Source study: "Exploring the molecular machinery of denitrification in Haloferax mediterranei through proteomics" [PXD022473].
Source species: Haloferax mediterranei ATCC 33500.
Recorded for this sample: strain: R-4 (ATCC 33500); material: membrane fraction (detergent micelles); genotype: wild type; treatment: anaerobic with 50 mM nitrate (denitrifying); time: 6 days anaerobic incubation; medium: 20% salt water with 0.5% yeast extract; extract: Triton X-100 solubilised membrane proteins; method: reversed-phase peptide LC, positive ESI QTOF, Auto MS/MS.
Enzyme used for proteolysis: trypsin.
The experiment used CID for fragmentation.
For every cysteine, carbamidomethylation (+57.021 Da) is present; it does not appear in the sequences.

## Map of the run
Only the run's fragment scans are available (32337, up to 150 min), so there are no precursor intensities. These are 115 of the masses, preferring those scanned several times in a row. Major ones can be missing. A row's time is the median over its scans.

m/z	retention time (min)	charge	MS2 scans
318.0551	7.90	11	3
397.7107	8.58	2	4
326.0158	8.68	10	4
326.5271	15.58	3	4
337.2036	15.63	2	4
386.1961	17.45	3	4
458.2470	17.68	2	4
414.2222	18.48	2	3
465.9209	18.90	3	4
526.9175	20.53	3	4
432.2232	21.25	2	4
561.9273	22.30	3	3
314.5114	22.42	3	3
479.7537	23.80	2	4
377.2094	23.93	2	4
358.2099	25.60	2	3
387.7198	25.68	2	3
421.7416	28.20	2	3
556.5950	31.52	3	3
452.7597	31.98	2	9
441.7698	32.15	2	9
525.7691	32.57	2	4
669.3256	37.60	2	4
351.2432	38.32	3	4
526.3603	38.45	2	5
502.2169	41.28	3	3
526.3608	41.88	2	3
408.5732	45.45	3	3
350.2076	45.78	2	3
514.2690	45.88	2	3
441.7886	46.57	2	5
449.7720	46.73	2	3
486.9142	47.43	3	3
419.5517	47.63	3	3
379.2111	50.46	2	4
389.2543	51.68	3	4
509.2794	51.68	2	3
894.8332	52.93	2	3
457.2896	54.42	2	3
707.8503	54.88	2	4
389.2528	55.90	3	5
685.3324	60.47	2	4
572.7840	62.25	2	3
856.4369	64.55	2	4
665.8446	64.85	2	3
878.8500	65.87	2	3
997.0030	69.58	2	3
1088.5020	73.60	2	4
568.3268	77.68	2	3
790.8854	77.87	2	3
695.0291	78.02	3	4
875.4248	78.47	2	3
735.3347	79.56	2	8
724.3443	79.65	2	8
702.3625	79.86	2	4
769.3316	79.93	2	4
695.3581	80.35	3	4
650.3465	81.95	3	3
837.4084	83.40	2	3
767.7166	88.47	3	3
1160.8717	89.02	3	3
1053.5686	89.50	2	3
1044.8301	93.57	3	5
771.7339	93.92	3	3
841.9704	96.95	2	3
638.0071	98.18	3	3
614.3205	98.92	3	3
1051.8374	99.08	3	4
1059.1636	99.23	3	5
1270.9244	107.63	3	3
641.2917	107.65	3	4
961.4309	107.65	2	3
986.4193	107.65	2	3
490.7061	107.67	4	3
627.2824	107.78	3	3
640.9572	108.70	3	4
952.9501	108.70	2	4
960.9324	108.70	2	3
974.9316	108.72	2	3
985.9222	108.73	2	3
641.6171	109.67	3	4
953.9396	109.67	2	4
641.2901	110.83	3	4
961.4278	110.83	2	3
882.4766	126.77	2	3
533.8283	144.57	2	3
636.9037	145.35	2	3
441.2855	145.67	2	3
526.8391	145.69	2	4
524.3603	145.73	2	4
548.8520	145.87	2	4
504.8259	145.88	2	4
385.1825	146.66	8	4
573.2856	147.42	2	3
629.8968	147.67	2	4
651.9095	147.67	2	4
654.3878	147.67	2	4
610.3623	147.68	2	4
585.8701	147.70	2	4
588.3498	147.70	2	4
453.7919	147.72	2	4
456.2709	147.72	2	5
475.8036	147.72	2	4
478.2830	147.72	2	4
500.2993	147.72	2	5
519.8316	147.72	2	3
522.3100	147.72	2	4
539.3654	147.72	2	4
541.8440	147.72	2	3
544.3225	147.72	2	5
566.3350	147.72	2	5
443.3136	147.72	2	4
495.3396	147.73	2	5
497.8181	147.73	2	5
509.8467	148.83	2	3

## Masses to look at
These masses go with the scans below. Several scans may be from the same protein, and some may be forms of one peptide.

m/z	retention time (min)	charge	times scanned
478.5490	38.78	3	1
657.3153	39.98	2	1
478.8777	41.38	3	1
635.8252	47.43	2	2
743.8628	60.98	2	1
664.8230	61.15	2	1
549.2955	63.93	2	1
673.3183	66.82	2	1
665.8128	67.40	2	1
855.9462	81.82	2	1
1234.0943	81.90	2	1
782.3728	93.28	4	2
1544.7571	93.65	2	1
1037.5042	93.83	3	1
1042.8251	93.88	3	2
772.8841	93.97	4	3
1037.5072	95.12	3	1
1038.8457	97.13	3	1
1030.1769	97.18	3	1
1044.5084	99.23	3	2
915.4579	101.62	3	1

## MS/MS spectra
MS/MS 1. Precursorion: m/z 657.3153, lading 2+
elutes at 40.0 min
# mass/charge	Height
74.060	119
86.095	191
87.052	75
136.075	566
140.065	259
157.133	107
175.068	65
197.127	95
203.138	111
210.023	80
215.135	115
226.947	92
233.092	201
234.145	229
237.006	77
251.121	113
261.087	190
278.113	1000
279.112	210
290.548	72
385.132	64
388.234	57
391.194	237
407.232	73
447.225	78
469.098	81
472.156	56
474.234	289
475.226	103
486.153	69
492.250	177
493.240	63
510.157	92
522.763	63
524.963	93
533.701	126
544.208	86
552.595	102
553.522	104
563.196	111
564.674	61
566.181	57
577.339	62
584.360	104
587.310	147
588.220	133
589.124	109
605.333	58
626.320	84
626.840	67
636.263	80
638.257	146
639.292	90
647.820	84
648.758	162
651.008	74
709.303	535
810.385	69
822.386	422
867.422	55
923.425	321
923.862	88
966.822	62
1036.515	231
Proposed peptide: YNITIASDSDSK
P(correct): 0.99
Not ruled out: n/a
Fragment ions:
immonium T: 74.060
immonium L/I: 86.095
immonium Y: 136.075
y2+: 234.145
b2-NH3+: 261.087
b2+: 278.113
b3+: 391.194
b4-H2O+: 474.234
b4-NH3+: 475.226
b4+: 492.250
b5-H2O+: 587.310
b5+: 605.333
y6+: 638.257
y7+: 709.303
y8+: 822.386
y9+: 923.425
y10+: 1036.515

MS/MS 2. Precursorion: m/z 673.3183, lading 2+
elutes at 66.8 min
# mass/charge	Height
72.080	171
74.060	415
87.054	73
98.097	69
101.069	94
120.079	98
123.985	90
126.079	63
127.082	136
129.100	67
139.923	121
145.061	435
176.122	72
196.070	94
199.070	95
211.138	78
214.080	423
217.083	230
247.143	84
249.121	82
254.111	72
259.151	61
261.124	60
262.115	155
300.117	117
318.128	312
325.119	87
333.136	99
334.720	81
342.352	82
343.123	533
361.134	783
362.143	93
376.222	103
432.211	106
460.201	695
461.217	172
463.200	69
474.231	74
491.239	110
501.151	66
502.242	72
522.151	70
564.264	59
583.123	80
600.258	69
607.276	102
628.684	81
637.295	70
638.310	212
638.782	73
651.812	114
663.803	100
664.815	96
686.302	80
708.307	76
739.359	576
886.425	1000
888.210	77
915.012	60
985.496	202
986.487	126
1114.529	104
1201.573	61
Proposed peptide: (carb)-TSEVFTFDTQK
P(correct): 0.90
Not ruled out: n/a
Fragment ions:
immonium V: 72.080
immonium T: 74.060
immonium Q: 101.069
immonium F: 120.079
b1+: 145.061
int. SE-H2O: 199.070
b2-H2O+: 214.080
int. SE: 217.083
int. VF: 247.143
int. FT: 249.121
a3+: 333.136
b3-H2O+: 343.123
b3+: 361.134
y3+: 376.222
b4+: 460.201
y4+: 491.239
b5+: 607.276
y5+: 638.310
prec-NH3++: 664.815
b6+: 708.307
y6+: 739.359
y7+: 886.425
y8+: 985.496
y9+: 1114.529
y10+: 1201.573

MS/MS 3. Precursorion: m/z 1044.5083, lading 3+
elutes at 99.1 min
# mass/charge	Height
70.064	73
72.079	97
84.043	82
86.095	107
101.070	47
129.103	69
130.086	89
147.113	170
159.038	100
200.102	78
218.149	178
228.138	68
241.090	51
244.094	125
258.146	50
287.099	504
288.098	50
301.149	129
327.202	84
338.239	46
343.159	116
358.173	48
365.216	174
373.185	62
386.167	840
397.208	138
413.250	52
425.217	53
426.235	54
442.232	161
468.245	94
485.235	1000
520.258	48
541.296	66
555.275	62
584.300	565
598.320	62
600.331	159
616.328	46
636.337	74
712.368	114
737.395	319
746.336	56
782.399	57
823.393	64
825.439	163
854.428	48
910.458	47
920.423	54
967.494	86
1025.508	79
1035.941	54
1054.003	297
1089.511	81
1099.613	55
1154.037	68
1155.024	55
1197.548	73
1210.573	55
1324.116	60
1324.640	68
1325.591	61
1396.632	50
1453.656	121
Proposed peptide: (carb)-DQVVVQIEAPGLEGTVGAQDDETPQFFAK
P(correct): 0.90
Not ruled out: n/a
Fragment ions:
immonium P: 70.064
immonium V: 72.079
immonium E-H2O: 84.043
immonium L/I: 86.095
immonium Q: 101.070
y1-H2O+: 129.103
y1-NH3+: 130.086
y1+: 147.113
b1+: 159.038
int. AQ: 200.102
y2+: 218.149
int. QD: 244.094
int. GTV: 258.146
b2+: 287.099
int. QVV: 327.202
a3+: 358.173
y3+: 365.216
int. PQF: 373.185
b3+: 386.167
int. PGLE: 397.208
b4+: 485.235
int. PGLEGT: 555.275
b5+: 584.300
b6+: 712.368
y6+: 737.395
b7+: 825.439
y17++: 920.423
y8+: 967.494
b9+: 1025.508
y20++: 1054.003
y21++: 1089.511
y22++: 1154.037
y10+: 1197.548
y23++: 1210.573
y11+: 1325.591
y12+: 1396.632
y13+: 1453.656

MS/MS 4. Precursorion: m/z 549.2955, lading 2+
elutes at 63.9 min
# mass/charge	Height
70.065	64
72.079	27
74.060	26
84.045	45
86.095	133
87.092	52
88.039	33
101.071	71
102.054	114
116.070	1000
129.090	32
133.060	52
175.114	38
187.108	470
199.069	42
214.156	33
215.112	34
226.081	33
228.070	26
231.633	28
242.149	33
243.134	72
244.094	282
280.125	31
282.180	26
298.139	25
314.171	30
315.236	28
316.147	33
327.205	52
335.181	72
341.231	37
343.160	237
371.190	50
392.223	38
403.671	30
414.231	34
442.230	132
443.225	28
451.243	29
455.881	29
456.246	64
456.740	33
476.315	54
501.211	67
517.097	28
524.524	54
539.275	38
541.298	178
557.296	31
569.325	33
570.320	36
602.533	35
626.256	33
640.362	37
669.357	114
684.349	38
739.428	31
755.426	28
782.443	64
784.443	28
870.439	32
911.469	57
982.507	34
Proposed peptide: DQVVVQIEAP
P(correct): 0.99
Not ruled out: n/a
Fragment ions:
immonium P: 70.065
immonium V: 72.079
immonium E-H2O: 84.045
immonium L/I: 86.095
a1+: 88.039
immonium Q: 101.071
immonium E: 102.054
y1+: 116.070
y2+: 187.108
int. QI-CO: 214.156
b2-H2O+: 226.081
int. QI: 242.149
int. IE: 243.134
b2+: 244.094
y3-H2O+: 298.139
int. IEA: 314.171
y3+: 316.147
int. QVV: 327.205
b3+: 343.160
int. QIE: 371.190
b4+: 442.230
y5-H2O+: 539.275
b5+: 541.298
y5+: 557.296
b6+: 669.357
y7+: 755.426
b7+: 782.443
b8+: 911.469
b9+: 982.507

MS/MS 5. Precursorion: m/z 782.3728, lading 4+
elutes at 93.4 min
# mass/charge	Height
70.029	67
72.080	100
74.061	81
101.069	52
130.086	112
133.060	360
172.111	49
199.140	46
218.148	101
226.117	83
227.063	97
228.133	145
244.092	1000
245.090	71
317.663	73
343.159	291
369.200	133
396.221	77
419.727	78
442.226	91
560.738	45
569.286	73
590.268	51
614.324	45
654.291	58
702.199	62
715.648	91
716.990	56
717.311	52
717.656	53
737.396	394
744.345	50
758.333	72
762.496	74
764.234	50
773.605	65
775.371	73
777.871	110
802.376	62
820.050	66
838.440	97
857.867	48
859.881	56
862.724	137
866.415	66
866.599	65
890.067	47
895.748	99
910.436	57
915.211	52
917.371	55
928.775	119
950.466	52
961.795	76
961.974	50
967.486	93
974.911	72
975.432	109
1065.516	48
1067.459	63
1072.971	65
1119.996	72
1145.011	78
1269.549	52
Proposed peptide: DQVVVQIEAPGLEGTVGAQDDETPQFFAK + a calcium ion in place of two protons (+37.947 Da) (site open)
P(correct): 0.40
Not ruled out: something unlisted (0.60)
Fragment ions:
immonium V: 72.080
y1++: 74.061
immonium Q: 101.069
y1-NH3+: 130.086
y2+: 218.148
int. PQ: 226.117
b2-NH3+: 227.063
int. QV: 228.133
b2+: 244.092
b3+: 343.159
y6++: 369.200
y7++: 419.727
b4+: 442.226
y10-H2O++: 590.268
y11-H2O++: 654.291
y6+: 737.396
prec-H2O++++: 777.871
y7+: 838.440
y8-NH3+: 950.466
y8+: 967.486
y20++: 1072.971

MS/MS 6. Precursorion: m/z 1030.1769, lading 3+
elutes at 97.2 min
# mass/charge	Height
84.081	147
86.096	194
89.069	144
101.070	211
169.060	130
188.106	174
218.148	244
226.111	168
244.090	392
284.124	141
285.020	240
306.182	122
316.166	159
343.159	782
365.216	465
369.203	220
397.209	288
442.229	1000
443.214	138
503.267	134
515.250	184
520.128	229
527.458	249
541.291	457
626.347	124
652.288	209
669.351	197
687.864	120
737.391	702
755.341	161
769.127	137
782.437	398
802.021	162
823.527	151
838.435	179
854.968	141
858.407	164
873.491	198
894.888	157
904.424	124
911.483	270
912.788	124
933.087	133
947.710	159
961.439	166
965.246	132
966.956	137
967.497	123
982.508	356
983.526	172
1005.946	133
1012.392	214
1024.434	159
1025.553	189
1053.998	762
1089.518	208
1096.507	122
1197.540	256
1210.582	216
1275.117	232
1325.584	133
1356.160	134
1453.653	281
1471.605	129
Compared with scan 3, this peptide measures about 42.99 Da lighter. Recurring here: scan 3's y6+, y8+, y10+, y11+, y13+, y20++, y21++ and y23++. Moved by the same mass: scan 3's b4+ to 442.229, b7+ to 782.437, b9+ to 982.508.
Proposed peptide: DQVVVQIEAPGLEGTVGAQDDETPQFFAK
P(correct): 0.99
Not ruled out: n/a
Fragment ions:
immonium K-NH3: 84.081
immonium L/I: 86.096
immonium Q: 101.070
y2+: 218.148
b2+: 244.090
b3+: 343.159
y3+: 365.216
y6++: 369.203
int. PGLE: 397.209
b4+: 442.229
b5+: 541.291
b6+: 669.351
y6+: 737.391
b7+: 782.437
y7+: 838.435
b8+: 911.483
y8+: 967.497
b9+: 982.508
y20++: 1053.998
y21++: 1089.518
y10+: 1197.540
y23++: 1210.582
y11+: 1325.584
y13+: 1453.653

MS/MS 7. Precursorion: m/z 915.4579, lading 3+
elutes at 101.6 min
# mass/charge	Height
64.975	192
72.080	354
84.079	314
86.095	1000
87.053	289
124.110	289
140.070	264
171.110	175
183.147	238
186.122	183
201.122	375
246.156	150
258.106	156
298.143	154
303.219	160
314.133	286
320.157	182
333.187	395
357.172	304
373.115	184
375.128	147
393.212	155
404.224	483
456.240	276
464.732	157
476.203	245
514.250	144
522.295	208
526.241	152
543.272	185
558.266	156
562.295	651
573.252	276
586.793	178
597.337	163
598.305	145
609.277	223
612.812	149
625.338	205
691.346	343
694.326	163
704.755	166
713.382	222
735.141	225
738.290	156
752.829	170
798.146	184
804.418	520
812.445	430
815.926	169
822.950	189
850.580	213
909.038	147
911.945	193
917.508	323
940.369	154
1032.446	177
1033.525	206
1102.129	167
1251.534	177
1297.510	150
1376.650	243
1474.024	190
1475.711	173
Proposed peptide: DLNLSVAVDDLNVTNEDIIEGTASAR
P(correct): 0.99
Not ruled out: n/a
Fragment ions:
immonium V: 72.080
immonium L/I: 86.095
a2+: 201.122
y2+: 246.156
y3+: 333.187
y4+: 404.224
b4+: 456.240
b5-NH3+: 526.241
b5+: 543.272
y6+: 562.295
y7+: 691.346
b7+: 713.382
y8+: 804.418
b8+: 812.445
y9+: 917.508
y13+: 1376.650
y14+: 1475.711

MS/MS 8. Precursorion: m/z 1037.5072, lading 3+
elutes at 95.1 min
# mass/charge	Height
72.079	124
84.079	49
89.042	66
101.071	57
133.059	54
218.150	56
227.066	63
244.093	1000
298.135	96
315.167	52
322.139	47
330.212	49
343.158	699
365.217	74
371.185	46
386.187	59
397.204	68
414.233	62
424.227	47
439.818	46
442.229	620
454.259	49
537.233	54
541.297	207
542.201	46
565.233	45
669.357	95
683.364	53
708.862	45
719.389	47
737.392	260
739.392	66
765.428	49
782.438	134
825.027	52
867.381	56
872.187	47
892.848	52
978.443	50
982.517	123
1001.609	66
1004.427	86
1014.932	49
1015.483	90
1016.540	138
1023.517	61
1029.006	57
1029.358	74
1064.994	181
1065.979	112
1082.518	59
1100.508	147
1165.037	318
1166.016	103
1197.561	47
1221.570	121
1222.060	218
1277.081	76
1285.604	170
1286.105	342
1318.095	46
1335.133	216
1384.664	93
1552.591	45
Proposed peptide: DQVVVQIEAPGLEGTVGAQDDETPQFFAK plus a sodium ion in place of a proton (+21.982 Da), site not determined
P(correct): 0.40
Not ruled out: something unlisted (0.60)
Fragment ions:
immonium V: 72.079
immonium Q: 101.071
y2+: 218.150
b2-NH3+: 227.066
b2+: 244.093
a3+: 315.167
int. GLE(na): 322.139
b3+: 343.158
y3+: 365.217
a4+: 414.233
b4-H2O+: 424.227
b4+: 442.229
b5+: 541.297
b6+: 669.357
y6+: 737.392
b7+: 782.438
b9+: 982.517
y20++: 1064.994
y9+: 1082.518
y21++: 1100.508
y22++: 1165.037
y10+: 1197.561
y23++: 1221.570
y24-NH3++: 1277.081
y24++: 1285.604
y24++ M+1: 1286.105
y25++: 1335.133
y26++: 1384.664

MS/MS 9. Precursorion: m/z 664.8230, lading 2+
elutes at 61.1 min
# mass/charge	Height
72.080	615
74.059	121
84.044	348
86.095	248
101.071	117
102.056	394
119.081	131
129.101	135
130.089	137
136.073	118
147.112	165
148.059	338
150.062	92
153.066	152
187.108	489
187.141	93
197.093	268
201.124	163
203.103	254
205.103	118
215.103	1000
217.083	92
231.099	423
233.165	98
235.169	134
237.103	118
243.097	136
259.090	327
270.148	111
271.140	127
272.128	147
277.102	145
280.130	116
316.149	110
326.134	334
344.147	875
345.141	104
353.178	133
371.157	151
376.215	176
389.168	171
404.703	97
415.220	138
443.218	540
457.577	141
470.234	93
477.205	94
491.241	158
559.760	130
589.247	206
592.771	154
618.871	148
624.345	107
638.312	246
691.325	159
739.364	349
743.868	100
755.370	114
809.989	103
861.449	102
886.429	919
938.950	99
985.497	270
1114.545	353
Relative to scan 2, the neutral mass is about 16.99 Da lighter. The peaks in common include that scan's y3+, y4+, y5+, y6+, y7+, y8+ and y9+. Moved by the same mass: that scan's b3+ to 344.147, b4+ to 443.218, b6+ to 691.325.
Proposed peptide: (+26)-TSEVFTFDTQK
P(correct): 0.85
Not ruled out: something unlisted (0.15)
Fragment ions:
immonium V: 72.080
immonium T: 74.059
immonium E-H2O: 84.044
immonium Q: 101.071
immonium E: 102.056
y1-H2O+: 129.101
y1-NH3+: 130.089
y1+: 147.112
a2+: 187.108
b2-H2O+: 197.093
b2+: 215.103
int. SE: 217.083
a3+: 316.149
b3-H2O+: 326.134
b3+: 344.147
int. DTQ: 345.141
y3+: 376.215
a4+: 415.220
b4+: 443.218
y4+: 491.241
y10-NH3++: 592.771
y5+: 638.312
b6+: 691.325
y6+: 739.364
y7+: 886.429
y8+: 985.497
y9+: 1114.545

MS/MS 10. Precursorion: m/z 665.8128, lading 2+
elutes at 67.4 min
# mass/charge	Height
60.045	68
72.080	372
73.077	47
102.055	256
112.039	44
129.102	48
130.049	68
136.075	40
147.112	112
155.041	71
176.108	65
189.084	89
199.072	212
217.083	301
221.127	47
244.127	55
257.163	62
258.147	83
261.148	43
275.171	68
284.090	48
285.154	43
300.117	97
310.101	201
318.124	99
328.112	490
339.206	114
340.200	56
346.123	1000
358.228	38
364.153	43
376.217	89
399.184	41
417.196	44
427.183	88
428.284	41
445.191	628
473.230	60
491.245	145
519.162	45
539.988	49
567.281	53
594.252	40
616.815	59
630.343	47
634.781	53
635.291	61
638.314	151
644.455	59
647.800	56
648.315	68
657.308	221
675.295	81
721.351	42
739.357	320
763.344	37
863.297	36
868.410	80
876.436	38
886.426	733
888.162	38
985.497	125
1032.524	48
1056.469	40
Relative to scan 9, this peptide measures about 1.98 Da heavier. Shared peaks include scan 9's y1+, y3+, y4+, y5+, y6+, y7+ and y8+. Moved by the same mass: scan 9's b2+ to 217.083, b3+ to 346.123, b4+ to 445.191.
Proposed peptide: (fo)-TSEVFTFDTQK
P(correct): 0.80
Not ruled out: TS(fo)EVFTFDTQK (0.05)
The doubt is over which residue is modified.
Fragment ions, assuming the first:
immonium S: 60.045
immonium V: 72.080
a1+: 102.055
y1-H2O+: 129.102
b1+: 130.049
y1+: 147.112
a2+: 189.084
b2-H2O+: 199.072
b2+: 217.083
y2-NH3+: 258.147
y2+: 275.171
a3+: 318.124
b3-H2O+: 328.112
b3+: 346.123
y3+: 376.217
a4+: 417.196
b4-H2O+: 427.183
b4+: 445.191
y4-H2O+: 473.230
y4+: 491.245
y5+: 638.314
b6-H2O+: 675.295
y6-H2O+: 721.351
y6+: 739.357
y7-H2O+: 868.410
y7+: 886.426
y8+: 985.497

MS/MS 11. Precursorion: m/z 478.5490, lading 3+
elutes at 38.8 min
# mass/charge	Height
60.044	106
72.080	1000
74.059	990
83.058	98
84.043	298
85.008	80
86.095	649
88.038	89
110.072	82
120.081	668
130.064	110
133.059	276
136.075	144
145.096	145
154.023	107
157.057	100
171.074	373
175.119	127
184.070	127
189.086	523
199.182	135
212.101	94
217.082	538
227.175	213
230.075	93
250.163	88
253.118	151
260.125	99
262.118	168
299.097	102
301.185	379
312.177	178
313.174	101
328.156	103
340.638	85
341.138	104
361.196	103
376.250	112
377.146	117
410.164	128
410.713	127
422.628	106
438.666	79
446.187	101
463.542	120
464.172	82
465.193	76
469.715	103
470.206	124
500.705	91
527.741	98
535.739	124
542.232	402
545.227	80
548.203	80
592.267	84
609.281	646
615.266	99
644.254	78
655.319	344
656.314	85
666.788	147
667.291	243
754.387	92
Proposed peptide: TDFNDSVIDDHR
P(correct): 0.99
Not ruled out: n/a
Fragment ions:
immonium S: 60.044
immonium V: 72.080
a1+: 74.059
immonium L/I: 86.095
immonium D: 88.038
immonium H: 110.072
immonium F: 120.081
y1+: 175.119
a2+: 189.086
b2+: 217.082
int. ND: 230.075
int. FN: 262.118
y2+: 312.177
y5++: 328.156
int. DFN: 377.146
y8-H2O++: 469.715
y8-NH3++: 470.206
y9++: 535.739
y4+: 542.232
y10++: 609.281
y5+: 655.319
y11++: 666.788
y6+: 754.387

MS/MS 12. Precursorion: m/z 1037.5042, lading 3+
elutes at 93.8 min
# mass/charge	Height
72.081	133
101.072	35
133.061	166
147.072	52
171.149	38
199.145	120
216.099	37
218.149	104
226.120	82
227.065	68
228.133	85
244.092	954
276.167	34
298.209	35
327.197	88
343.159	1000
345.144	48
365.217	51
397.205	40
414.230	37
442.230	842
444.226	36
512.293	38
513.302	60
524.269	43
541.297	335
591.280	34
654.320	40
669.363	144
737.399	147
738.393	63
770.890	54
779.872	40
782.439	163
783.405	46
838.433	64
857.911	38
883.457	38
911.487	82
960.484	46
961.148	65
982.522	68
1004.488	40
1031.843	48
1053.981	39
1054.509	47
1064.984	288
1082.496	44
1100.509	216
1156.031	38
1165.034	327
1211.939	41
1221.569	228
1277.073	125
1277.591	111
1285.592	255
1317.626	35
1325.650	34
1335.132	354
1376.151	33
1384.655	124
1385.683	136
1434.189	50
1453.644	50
Against scan 6, this peptide measures about 21.98 Da heavier. Recurring here: that scan's b7+, b8+, b9+, y2+, y3+, y6+, y7+ and y13+. Moved by the same mass, divided by the ion's charge: that scan's y20++ to 1064.984, y21++ to 1100.509, y23++ to 1221.569.
Proposed peptide: DQVVVQIEAPGLEGTVGAQDDETPQFFAK with a sodium ion in place of a proton (+21.982 Da); the site is not settled
P(correct): 0.90
Not ruled out: n/a
Fragment ions:
immonium V: 72.081
immonium Q: 101.072
int. VV-CO: 171.149
int. VV: 199.145
a2+: 216.099
y2+: 218.149
int. PQ: 226.120
b2-NH3+: 227.065
int. QV: 228.133
b2+: 244.092
int. VVV: 298.209
b3+: 343.159
y3+: 365.217
a4+: 414.230
b4+: 442.230
y4+: 512.293
a5+: 513.302
b5-NH3+: 524.269
b5+: 541.297
b6+: 669.363
y6+: 737.399
b7+: 782.439
y7+: 838.433
b8+: 911.487
b9+: 982.522
prec-NH3+++: 1031.843
y20++: 1064.984
y9+: 1082.496
y21++: 1100.509
y22-H2O++: 1156.031
y22++: 1165.034
y23++: 1221.569
y24-NH3++: 1277.073
y24++: 1285.592
y25++: 1335.132
y26-NH3++: 1376.151
y26++: 1384.655
y27++: 1434.189
y13+: 1453.644

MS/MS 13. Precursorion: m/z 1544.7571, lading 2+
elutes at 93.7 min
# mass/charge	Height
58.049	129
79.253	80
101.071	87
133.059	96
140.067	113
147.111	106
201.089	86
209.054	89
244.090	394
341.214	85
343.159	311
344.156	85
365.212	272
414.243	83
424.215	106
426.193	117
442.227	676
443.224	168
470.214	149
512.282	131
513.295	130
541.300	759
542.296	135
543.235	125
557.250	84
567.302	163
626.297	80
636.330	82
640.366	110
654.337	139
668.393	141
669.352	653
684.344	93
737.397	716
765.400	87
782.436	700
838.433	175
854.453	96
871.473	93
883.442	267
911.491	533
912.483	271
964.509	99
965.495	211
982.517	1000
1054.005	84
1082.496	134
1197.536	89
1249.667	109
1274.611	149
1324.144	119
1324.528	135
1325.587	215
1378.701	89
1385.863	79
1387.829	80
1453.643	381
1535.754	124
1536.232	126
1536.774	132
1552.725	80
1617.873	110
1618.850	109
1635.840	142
The same neutral mass as scan 6, at another charge, but 4 min earlier. Shared peaks include that scan's b9+, y3+, y6+, y7+, y10+, y11+, y13+ and y20++.
Proposed peptide: DQVVVQIEAPGLEGTVGAQDDETPQFFAK
P(correct): 0.99
Not ruled out: n/a
Fragment ions:
immonium Q: 101.071
y1+: 147.111
b2+: 244.090
int. VQI: 341.214
b3+: 343.159
y3+: 365.212
b4-H2O+: 424.215
b4+: 442.227
y4+: 512.282
b5+: 541.300
b6+: 669.352
y6+: 737.397
b7-NH3+: 765.400
b7+: 782.436
y7+: 838.433
b8+: 911.491
b9-H2O+: 964.509
b9-NH3+: 965.495
b9+: 982.517
y20++: 1054.005
y9+: 1082.496
y10+: 1197.536
b12+: 1249.667
y24++: 1274.611
y25++: 1324.144
y11+: 1325.587
b13+: 1378.701
y13+: 1453.643
prec-H2O++: 1535.754
prec-NH3++: 1536.232
b15+: 1536.774
y14+: 1552.725
b16-H2O+: 1617.873
b16-NH3+: 1618.850
b16+: 1635.840

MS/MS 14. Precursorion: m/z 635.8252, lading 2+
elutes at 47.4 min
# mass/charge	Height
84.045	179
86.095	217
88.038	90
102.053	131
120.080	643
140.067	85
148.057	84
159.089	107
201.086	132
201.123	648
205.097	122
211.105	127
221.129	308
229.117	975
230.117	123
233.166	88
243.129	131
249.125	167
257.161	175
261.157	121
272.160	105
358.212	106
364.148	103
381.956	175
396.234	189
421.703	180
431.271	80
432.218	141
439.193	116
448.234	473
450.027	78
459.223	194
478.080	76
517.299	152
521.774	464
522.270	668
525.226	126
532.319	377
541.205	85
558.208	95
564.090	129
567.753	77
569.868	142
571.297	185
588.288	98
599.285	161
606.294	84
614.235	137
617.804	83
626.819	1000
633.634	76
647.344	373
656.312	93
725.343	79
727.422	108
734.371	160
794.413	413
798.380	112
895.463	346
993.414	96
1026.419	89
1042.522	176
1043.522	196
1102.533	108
Proposed peptide: EVFTFDTQKR
P(correct): 0.99
Not ruled out: n/a
Fragment ions:
immonium E-H2O: 84.045
immonium D: 88.038
immonium F: 120.080
a2+: 201.123
b2-H2O+: 211.105
int. FT-CO: 221.129
b2+: 229.117
int. FT: 249.125
int. QK: 257.161
int. TFD: 364.148
y3+: 431.271
y7++: 448.234
b4-H2O+: 459.223
y8++: 521.774
y4+: 532.319
y9++: 571.297
b5-H2O+: 606.294
prec-H2O++: 626.819
y5+: 647.344
y6+: 794.413
y7+: 895.463
y8+: 1042.522
y8+ M+1: 1043.522

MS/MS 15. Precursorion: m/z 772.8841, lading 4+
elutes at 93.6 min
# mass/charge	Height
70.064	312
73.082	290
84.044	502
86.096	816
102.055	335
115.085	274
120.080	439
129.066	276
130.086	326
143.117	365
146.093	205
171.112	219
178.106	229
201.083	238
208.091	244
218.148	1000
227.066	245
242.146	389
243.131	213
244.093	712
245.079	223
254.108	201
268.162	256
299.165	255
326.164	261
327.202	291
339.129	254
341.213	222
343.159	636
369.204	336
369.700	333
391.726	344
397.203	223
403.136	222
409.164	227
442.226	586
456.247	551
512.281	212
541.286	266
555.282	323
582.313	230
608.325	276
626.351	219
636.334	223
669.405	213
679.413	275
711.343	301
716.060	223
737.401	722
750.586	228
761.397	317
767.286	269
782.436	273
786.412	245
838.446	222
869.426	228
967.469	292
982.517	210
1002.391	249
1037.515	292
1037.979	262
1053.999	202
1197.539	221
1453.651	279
Same neutral mass as scan 6, in a different charge state, but 4 min earlier. Recurring here: scan 6's b9+, y2+, y6+, y6++, y7+, y10+, y13+ and y20++.
Proposed peptide: DQVVVQIEAPGLEGTVGAQDDETPQFFAK
P(correct): 0.90
Not ruled out: n/a
Fragment ions:
immonium P: 70.064
immonium E-H2O: 84.044
immonium L/I: 86.096
immonium E: 102.055
immonium F: 120.080
y1-NH3+: 130.086
y2+: 218.148
b2-NH3+: 227.066
b2+: 244.093
int. QVV: 327.202
b3+: 343.159
y6++: 369.204
int. PGLE: 397.203
b4+: 442.226
y4+: 512.281
y6+: 737.401
b7+: 782.436
y7+: 838.446
b9+: 982.517
y20++: 1053.999
y10+: 1197.539
y13+: 1453.651

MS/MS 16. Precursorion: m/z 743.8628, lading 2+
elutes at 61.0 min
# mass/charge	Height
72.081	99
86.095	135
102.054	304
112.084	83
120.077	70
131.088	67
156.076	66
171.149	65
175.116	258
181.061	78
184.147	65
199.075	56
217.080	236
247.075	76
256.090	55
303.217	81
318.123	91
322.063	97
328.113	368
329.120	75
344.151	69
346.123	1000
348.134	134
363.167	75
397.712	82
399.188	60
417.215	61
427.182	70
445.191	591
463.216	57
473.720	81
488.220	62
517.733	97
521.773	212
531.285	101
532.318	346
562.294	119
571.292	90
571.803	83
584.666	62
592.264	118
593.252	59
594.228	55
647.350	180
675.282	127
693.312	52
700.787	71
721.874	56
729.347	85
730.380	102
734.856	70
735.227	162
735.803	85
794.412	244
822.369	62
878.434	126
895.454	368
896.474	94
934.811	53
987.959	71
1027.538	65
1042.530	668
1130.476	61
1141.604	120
Compared with scan 14, the neutral mass is about 216.08 Da heavier. Recurring here: that scan's y4+, y5+, y6+, y7+, y8+ and y8++. Shifted by that mass: scan 14's b2+ to 445.191 (b4+ here).
Proposed peptide: (fo)-TSEVFTFDTQKR
P(correct): 0.65
Not ruled out: TS(fo)EVFTFDTQKR (0.20); something unlisted (0.15)
The doubt is over which residue is modified.
Fragment ions, assuming the first:
immonium V: 72.081
a1+: 102.054
y1+: 175.116
b2-H2O+: 199.075
b2+: 217.080
y2+: 303.217
b3-H2O+: 328.113
b3+: 346.123
y6++: 397.712
b4-H2O+: 427.182
b4+: 445.191
int. SEVF: 463.216
y8++: 521.773
y4+: 532.318
y9-H2O++: 562.294
b5+: 592.264
y5+: 647.350
b6+: 693.312
prec-H2O++: 734.856
y6+: 794.412
b7-H2O+: 822.369
y7-NH3+: 878.434
y7+: 895.454
y8+: 1042.530
y9+: 1141.604

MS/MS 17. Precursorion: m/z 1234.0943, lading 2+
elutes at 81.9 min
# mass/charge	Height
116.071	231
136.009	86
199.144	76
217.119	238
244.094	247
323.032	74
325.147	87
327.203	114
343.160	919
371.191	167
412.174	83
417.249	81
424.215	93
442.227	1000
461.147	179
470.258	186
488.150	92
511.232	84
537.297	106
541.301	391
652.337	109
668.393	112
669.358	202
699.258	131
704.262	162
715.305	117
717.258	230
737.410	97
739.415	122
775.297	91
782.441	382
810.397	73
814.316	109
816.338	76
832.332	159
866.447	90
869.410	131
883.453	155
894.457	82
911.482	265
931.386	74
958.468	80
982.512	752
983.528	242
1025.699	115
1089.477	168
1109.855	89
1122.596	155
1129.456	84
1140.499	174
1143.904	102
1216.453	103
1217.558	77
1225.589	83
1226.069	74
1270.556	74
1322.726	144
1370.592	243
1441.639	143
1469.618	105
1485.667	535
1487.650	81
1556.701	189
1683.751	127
Compared with scan 13, this peptide measures about 621.33 Da lighter. Recurring here: scan 13's b2+, b3+, b4+, b5+, b6+, b7+, b8+ and b9+. Moved by the same mass: that scan's y6+ to 116.071 (y1+ here), y11+ to 704.262 (y6+ here), y13+ to 832.332 (y8+ here), y14+ to 931.386 (y9+ here).
Proposed peptide: DQVVVQIEAPGLEGTVGAQDDETP
P(correct): 0.99
Not ruled out: n/a
Fragment ions:
y1+: 116.071
int. VV: 199.144
y2+: 217.119
b2+: 244.094
b3-H2O+: 325.147
int. QVV: 327.203
b3+: 343.160
int. QIE: 371.191
b4-H2O+: 424.215
b4+: 442.227
int. VQIE: 470.258
b5+: 541.301
b6-NH3+: 652.337
b6+: 669.358
y6+: 704.262
y7+: 775.297
b7+: 782.441
y8-H2O+: 814.316
y8+: 832.332
b8-NH3+: 894.457
b8+: 911.482
y9+: 931.386
b9+: 982.512
y11+: 1089.477
prec-NH3++: 1225.589
y14-H2O+: 1370.592
y15+: 1485.667
y16+: 1556.701

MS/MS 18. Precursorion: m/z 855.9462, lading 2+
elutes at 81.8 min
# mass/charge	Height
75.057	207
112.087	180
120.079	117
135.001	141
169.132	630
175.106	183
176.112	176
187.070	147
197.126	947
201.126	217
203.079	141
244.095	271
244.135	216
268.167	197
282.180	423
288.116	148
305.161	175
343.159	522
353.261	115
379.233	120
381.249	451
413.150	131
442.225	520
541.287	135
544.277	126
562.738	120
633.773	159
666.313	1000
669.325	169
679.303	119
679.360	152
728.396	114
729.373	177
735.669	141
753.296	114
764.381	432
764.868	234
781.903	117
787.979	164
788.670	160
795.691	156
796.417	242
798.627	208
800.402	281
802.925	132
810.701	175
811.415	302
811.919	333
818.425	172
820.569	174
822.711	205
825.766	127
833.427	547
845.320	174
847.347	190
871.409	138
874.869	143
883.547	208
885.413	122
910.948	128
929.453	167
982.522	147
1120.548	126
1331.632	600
Against scan 4, this peptide measures about 613.30 Da heavier. Shared peaks include scan 4's b2+, b3+, b4+, b5+ and b9+. Moved by the same mass: scan 4's y1+ to 729.373 (y8+ here), y2+ to 800.402 (y9+ here), y3+ to 929.453 (y10+ here).
Proposed peptide: DQVVVQIEAPGLEGTVG
P(correct): 0.85
Not ruled out: something unlisted (0.15)
Fragment ions:
y2+: 175.106
b2+: 244.095
b3+: 343.159
b4+: 442.225
b5+: 541.287
y8+: 729.373
y9+: 800.402
y10+: 929.453
b9+: 982.522

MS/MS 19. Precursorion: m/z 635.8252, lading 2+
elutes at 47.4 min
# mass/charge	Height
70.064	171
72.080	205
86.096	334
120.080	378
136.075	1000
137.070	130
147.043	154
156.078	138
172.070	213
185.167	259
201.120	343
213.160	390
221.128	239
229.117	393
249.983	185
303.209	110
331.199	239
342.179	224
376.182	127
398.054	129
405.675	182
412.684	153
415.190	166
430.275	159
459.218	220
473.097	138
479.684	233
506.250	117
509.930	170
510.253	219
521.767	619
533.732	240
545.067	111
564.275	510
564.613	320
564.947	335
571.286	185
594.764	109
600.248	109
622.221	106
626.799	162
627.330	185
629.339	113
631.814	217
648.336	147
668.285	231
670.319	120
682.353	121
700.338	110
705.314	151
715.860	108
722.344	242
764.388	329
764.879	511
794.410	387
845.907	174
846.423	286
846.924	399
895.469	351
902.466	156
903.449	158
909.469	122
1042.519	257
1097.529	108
Proposed peptide: EVFTFDTQKR
P(correct): 0.45
Not ruled out: something unlisted (0.55)
Fragment ions:
immonium V: 72.080
immonium F: 120.080
a2+: 201.120
b2+: 229.117
y2+: 303.209
b3+: 376.182
b4-H2O+: 459.218
y8++: 521.767
y5-H2O+: 629.339
y6+: 794.410
y7+: 895.469
y8+: 1042.519

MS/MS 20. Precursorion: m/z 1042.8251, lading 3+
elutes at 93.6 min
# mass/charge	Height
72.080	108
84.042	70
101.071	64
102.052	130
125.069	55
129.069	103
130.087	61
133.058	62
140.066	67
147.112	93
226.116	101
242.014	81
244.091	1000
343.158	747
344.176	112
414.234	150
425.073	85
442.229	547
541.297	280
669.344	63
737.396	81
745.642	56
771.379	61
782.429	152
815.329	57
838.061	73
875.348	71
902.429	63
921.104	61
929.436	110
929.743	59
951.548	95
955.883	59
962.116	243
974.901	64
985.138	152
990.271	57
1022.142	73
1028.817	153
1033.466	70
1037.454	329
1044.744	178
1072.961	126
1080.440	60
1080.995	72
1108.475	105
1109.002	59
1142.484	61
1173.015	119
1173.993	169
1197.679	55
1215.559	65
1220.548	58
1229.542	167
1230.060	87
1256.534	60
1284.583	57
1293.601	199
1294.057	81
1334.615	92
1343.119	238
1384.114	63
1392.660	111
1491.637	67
Proposed peptide: DQVVVQIEAPGLEGTVGAQDDETPQFFAK with a calcium ion in place of two protons (+37.947 Da); the site is not settled
P(correct): 0.40
Not ruled out: something unlisted (0.60)
Fragment ions:
immonium V: 72.080
immonium Q: 101.071
y1-NH3+: 130.087
y1+: 147.112
int. PQ: 226.116
b2+: 244.091
b3+: 343.158
a4+: 414.234
b4+: 442.229
b5+: 541.297
b6+: 669.344
y6+: 737.396
b7+: 782.429
y20++: 1072.961
y21++: 1108.475
y22++: 1173.015
y23-H2O++: 1220.548
y23++: 1229.542
y24-H2O++: 1284.583
y24++: 1293.601
y25-NH3++: 1334.615
y25++: 1343.119
y26++: 1392.660

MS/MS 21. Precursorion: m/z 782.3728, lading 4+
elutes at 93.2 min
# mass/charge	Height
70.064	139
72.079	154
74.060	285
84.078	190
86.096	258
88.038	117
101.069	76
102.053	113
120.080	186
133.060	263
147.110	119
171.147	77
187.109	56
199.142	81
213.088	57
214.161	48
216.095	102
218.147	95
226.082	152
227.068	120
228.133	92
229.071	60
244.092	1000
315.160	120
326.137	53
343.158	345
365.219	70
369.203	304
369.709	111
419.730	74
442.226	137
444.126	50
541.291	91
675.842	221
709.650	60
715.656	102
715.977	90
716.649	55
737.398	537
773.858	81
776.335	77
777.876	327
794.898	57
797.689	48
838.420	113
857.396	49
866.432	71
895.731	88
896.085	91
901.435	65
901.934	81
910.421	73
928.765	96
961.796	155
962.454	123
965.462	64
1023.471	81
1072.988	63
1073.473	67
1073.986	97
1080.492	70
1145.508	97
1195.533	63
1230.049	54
Proposed peptide: DQVVVQIEAPGLEGTVGAQDDETPQFFAK + a potassium ion in place of a proton (+37.956 Da) (site open)
P(correct): 0.40
Not ruled out: something unlisted (0.60)
Fragment ions:
immonium P: 70.064
immonium V: 72.079
y1++: 74.060
immonium L/I: 86.096
a1+: 88.038
immonium Q: 101.069
immonium E: 102.053
immonium F: 120.080
y1+: 147.110
int. VV-CO: 171.147
int. VV: 199.142
a2+: 216.095
y2+: 218.147
b2-H2O+: 226.082
b2-NH3+: 227.068
int. QV: 228.133
b2+: 244.092
a3+: 315.160
b3-NH3+: 326.137
b3+: 343.158
y3+: 365.219
y6++: 369.203
y7++: 419.730
b4+: 442.226
b5+: 541.291
y6+: 737.398
prec-H2O++++: 777.876
y20++: 1072.988

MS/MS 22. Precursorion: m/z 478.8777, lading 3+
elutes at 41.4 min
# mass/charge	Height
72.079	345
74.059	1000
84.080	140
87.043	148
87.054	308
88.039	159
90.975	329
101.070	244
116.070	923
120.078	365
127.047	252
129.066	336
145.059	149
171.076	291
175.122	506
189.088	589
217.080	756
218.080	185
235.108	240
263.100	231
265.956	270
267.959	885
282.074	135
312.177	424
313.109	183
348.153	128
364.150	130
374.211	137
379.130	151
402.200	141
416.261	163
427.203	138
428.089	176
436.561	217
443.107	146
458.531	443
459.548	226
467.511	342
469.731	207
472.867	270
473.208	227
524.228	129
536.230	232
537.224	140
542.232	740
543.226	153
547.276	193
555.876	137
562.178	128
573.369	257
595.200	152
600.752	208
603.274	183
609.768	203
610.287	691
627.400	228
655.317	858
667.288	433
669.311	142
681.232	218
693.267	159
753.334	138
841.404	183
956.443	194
Compared with scan 11, the neutral mass is about 0.99 Da heavier. Recurring here: that scan's b2+, y1+, y2+, y4+ and y5+. Shifted by that mass, divided by the ion's charge: scan 11's y9++ to 536.230, y10++ to 609.768, y11++ to 667.288.
Proposed peptide: TDFN(deam)DSVIDDHR
P(correct): 0.98
Not ruled out: n/a
Fragment ions:
immonium V: 72.079
immonium T: 74.059
immonium D: 88.039
immonium F: 120.078
y1+: 175.122
a2+: 189.088
b2+: 217.080
y2+: 312.177
b3+: 364.150
y3+: 427.203
prec-H2O+++: 472.867
prec-NH3+++: 473.208
y4-H2O+: 524.228
y9++: 536.230
y4+: 542.232
y10++: 609.768
y5+: 655.317
y11++: 667.288
b6+: 681.232
y7+: 841.404
y8+: 956.443

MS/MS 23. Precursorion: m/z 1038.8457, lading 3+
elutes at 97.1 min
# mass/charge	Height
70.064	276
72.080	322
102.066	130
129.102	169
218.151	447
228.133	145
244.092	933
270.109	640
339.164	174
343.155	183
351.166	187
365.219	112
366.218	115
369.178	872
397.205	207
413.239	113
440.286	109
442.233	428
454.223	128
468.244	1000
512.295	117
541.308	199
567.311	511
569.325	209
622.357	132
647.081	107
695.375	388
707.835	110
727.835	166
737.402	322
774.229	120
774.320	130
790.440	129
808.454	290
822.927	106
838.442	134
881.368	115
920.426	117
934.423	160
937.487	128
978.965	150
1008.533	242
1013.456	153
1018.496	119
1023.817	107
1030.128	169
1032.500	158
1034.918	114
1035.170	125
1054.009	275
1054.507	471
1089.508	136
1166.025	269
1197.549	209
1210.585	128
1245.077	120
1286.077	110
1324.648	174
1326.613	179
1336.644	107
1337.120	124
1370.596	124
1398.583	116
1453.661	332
Relative to scan 6, the neutral mass is about 26.01 Da heavier. The peaks in common include scan 6's y3+, y6+, y7+, y10+, y13+, y20++, y21++ and y23++. Shifted by that mass: scan 6's b4+ to 468.244, b5+ to 567.311, b7+ to 808.454, b8+ to 937.487, b9+ to 1008.533.
Proposed peptide: (+26)-DQVVVQIEAPGLEGTVGAQDDETPQFFAK
P(correct): 0.90
Not ruled out: n/a
Fragment ions:
immonium P: 70.064
immonium V: 72.080
y1-H2O+: 129.102
y2+: 218.151
int. QV: 228.133
int. QD: 244.092
b2+: 270.109
b3-H2O+: 351.166
y3+: 365.219
b3+: 369.178
int. VVQI: 440.286
int. QIEA: 442.233
b4+: 468.244
y4+: 512.295
b5+: 567.311
b6+: 695.375
y6+: 737.402
b7-H2O+: 790.440
b7+: 808.454
y7+: 838.442
y17++: 920.426
b8+: 937.487
b9+: 1008.533
y20++: 1054.009
y20++ M+1: 1054.507
y21++: 1089.508
y10+: 1197.549
y23++: 1210.585
y13+: 1453.661

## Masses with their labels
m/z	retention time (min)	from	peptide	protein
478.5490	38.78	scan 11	TDFNDSVIDDHR	PGF-CTERM sorting domain-containing protein (I3R7D4)
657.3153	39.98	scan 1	YNITIASDSDSK	PGF-CTERM sorting domain-containing protein (I3R7D4)
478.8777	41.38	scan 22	TDFN(deam)DSVIDDHR	PGF-CTERM sorting domain-containing protein (I3R7D4)
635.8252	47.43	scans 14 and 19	EVFTFDTQKR	PGF-CTERM sorting domain-containing protein (I3R7D4)
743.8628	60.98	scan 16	(fo)-TSEVFTFDTQKR (site uncertain)	PGF-CTERM sorting domain-containing protein (I3R7D4)
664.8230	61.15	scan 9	(+26)-TSEVFTFDTQK	PGF-CTERM sorting domain-containing protein (I3R7D4)
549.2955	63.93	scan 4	DQVVVQIEAP	PGF-CTERM sorting domain-containing protein (I3R7D4)
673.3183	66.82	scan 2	(carb)-TSEVFTFDTQK	PGF-CTERM sorting domain-containing protein (I3R7D4)
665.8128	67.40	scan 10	(fo)-TSEVFTFDTQK (site uncertain)	PGF-CTERM sorting domain-containing protein (I3R7D4)
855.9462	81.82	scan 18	DQVVVQIEAPGLEGTVG	PGF-CTERM sorting domain-containing protein (I3R7D4)
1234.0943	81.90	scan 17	DQVVVQIEAPGLEGTVGAQDDETP	PGF-CTERM sorting domain-containing protein (I3R7D4)
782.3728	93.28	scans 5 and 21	DQVVVQIEAPGLEGTVGAQDDETPQFFAK with a potassium ion in place of a proton (+37.956 Da) (unlocalised) (only a guess)	PGF-CTERM sorting domain-containing protein (I3R7D4), if the peptide is right
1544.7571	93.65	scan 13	DQVVVQIEAPGLEGTVGAQDDETPQFFAK	PGF-CTERM sorting domain-containing protein (I3R7D4)
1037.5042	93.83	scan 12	DQVVVQIEAPGLEGTVGAQDDETPQFFAK, carrying a sodium ion in place of a proton (+21.982 Da) at an undetermined site	PGF-CTERM sorting domain-containing protein (I3R7D4)
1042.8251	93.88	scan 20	DQVVVQIEAPGLEGTVGAQDDETPQFFAK plus a calcium ion in place of two protons (+37.947 Da), site not determined (only a guess)	PGF-CTERM sorting domain-containing protein (I3R7D4), if the peptide is right
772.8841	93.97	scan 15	DQVVVQIEAPGLEGTVGAQDDETPQFFAK	PGF-CTERM sorting domain-containing protein (I3R7D4)
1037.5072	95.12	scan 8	DQVVVQIEAPGLEGTVGAQDDETPQFFAK plus a sodium ion in place of a proton (+21.982 Da), site not determined (only a guess)	PGF-CTERM sorting domain-containing protein (I3R7D4), if the peptide is right
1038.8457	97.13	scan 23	(+26)-DQVVVQIEAPGLEGTVGAQDDETPQFFAK	PGF-CTERM sorting domain-containing protein (I3R7D4)
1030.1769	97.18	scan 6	DQVVVQIEAPGLEGTVGAQDDETPQFFAK	PGF-CTERM sorting domain-containing protein (I3R7D4)
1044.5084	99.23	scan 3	(carb)-DQVVVQIEAPGLEGTVGAQDDETPQFFAK	PGF-CTERM sorting domain-containing protein (I3R7D4)
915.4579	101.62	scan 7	DLNLSVAVDDLNVTNEDIIEGTASAR	PGF-CTERM sorting domain-containing protein (I3R7D4)

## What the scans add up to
- Scans 1, 2, 3, 4, 6, 7, 9, 10, 11, 12, 13, 14, 15, 16, 17, 18, 22 and 23: 10 peptides of PGF-CTERM sorting domain-containing protein (HFX_2459, I3R7D4). These scans cover residues 289-300, 306-317, 322-347, 422-433 and 592-620 of its 904 residues. Scans 5, 8, 19, 20 and 21 may belong here too.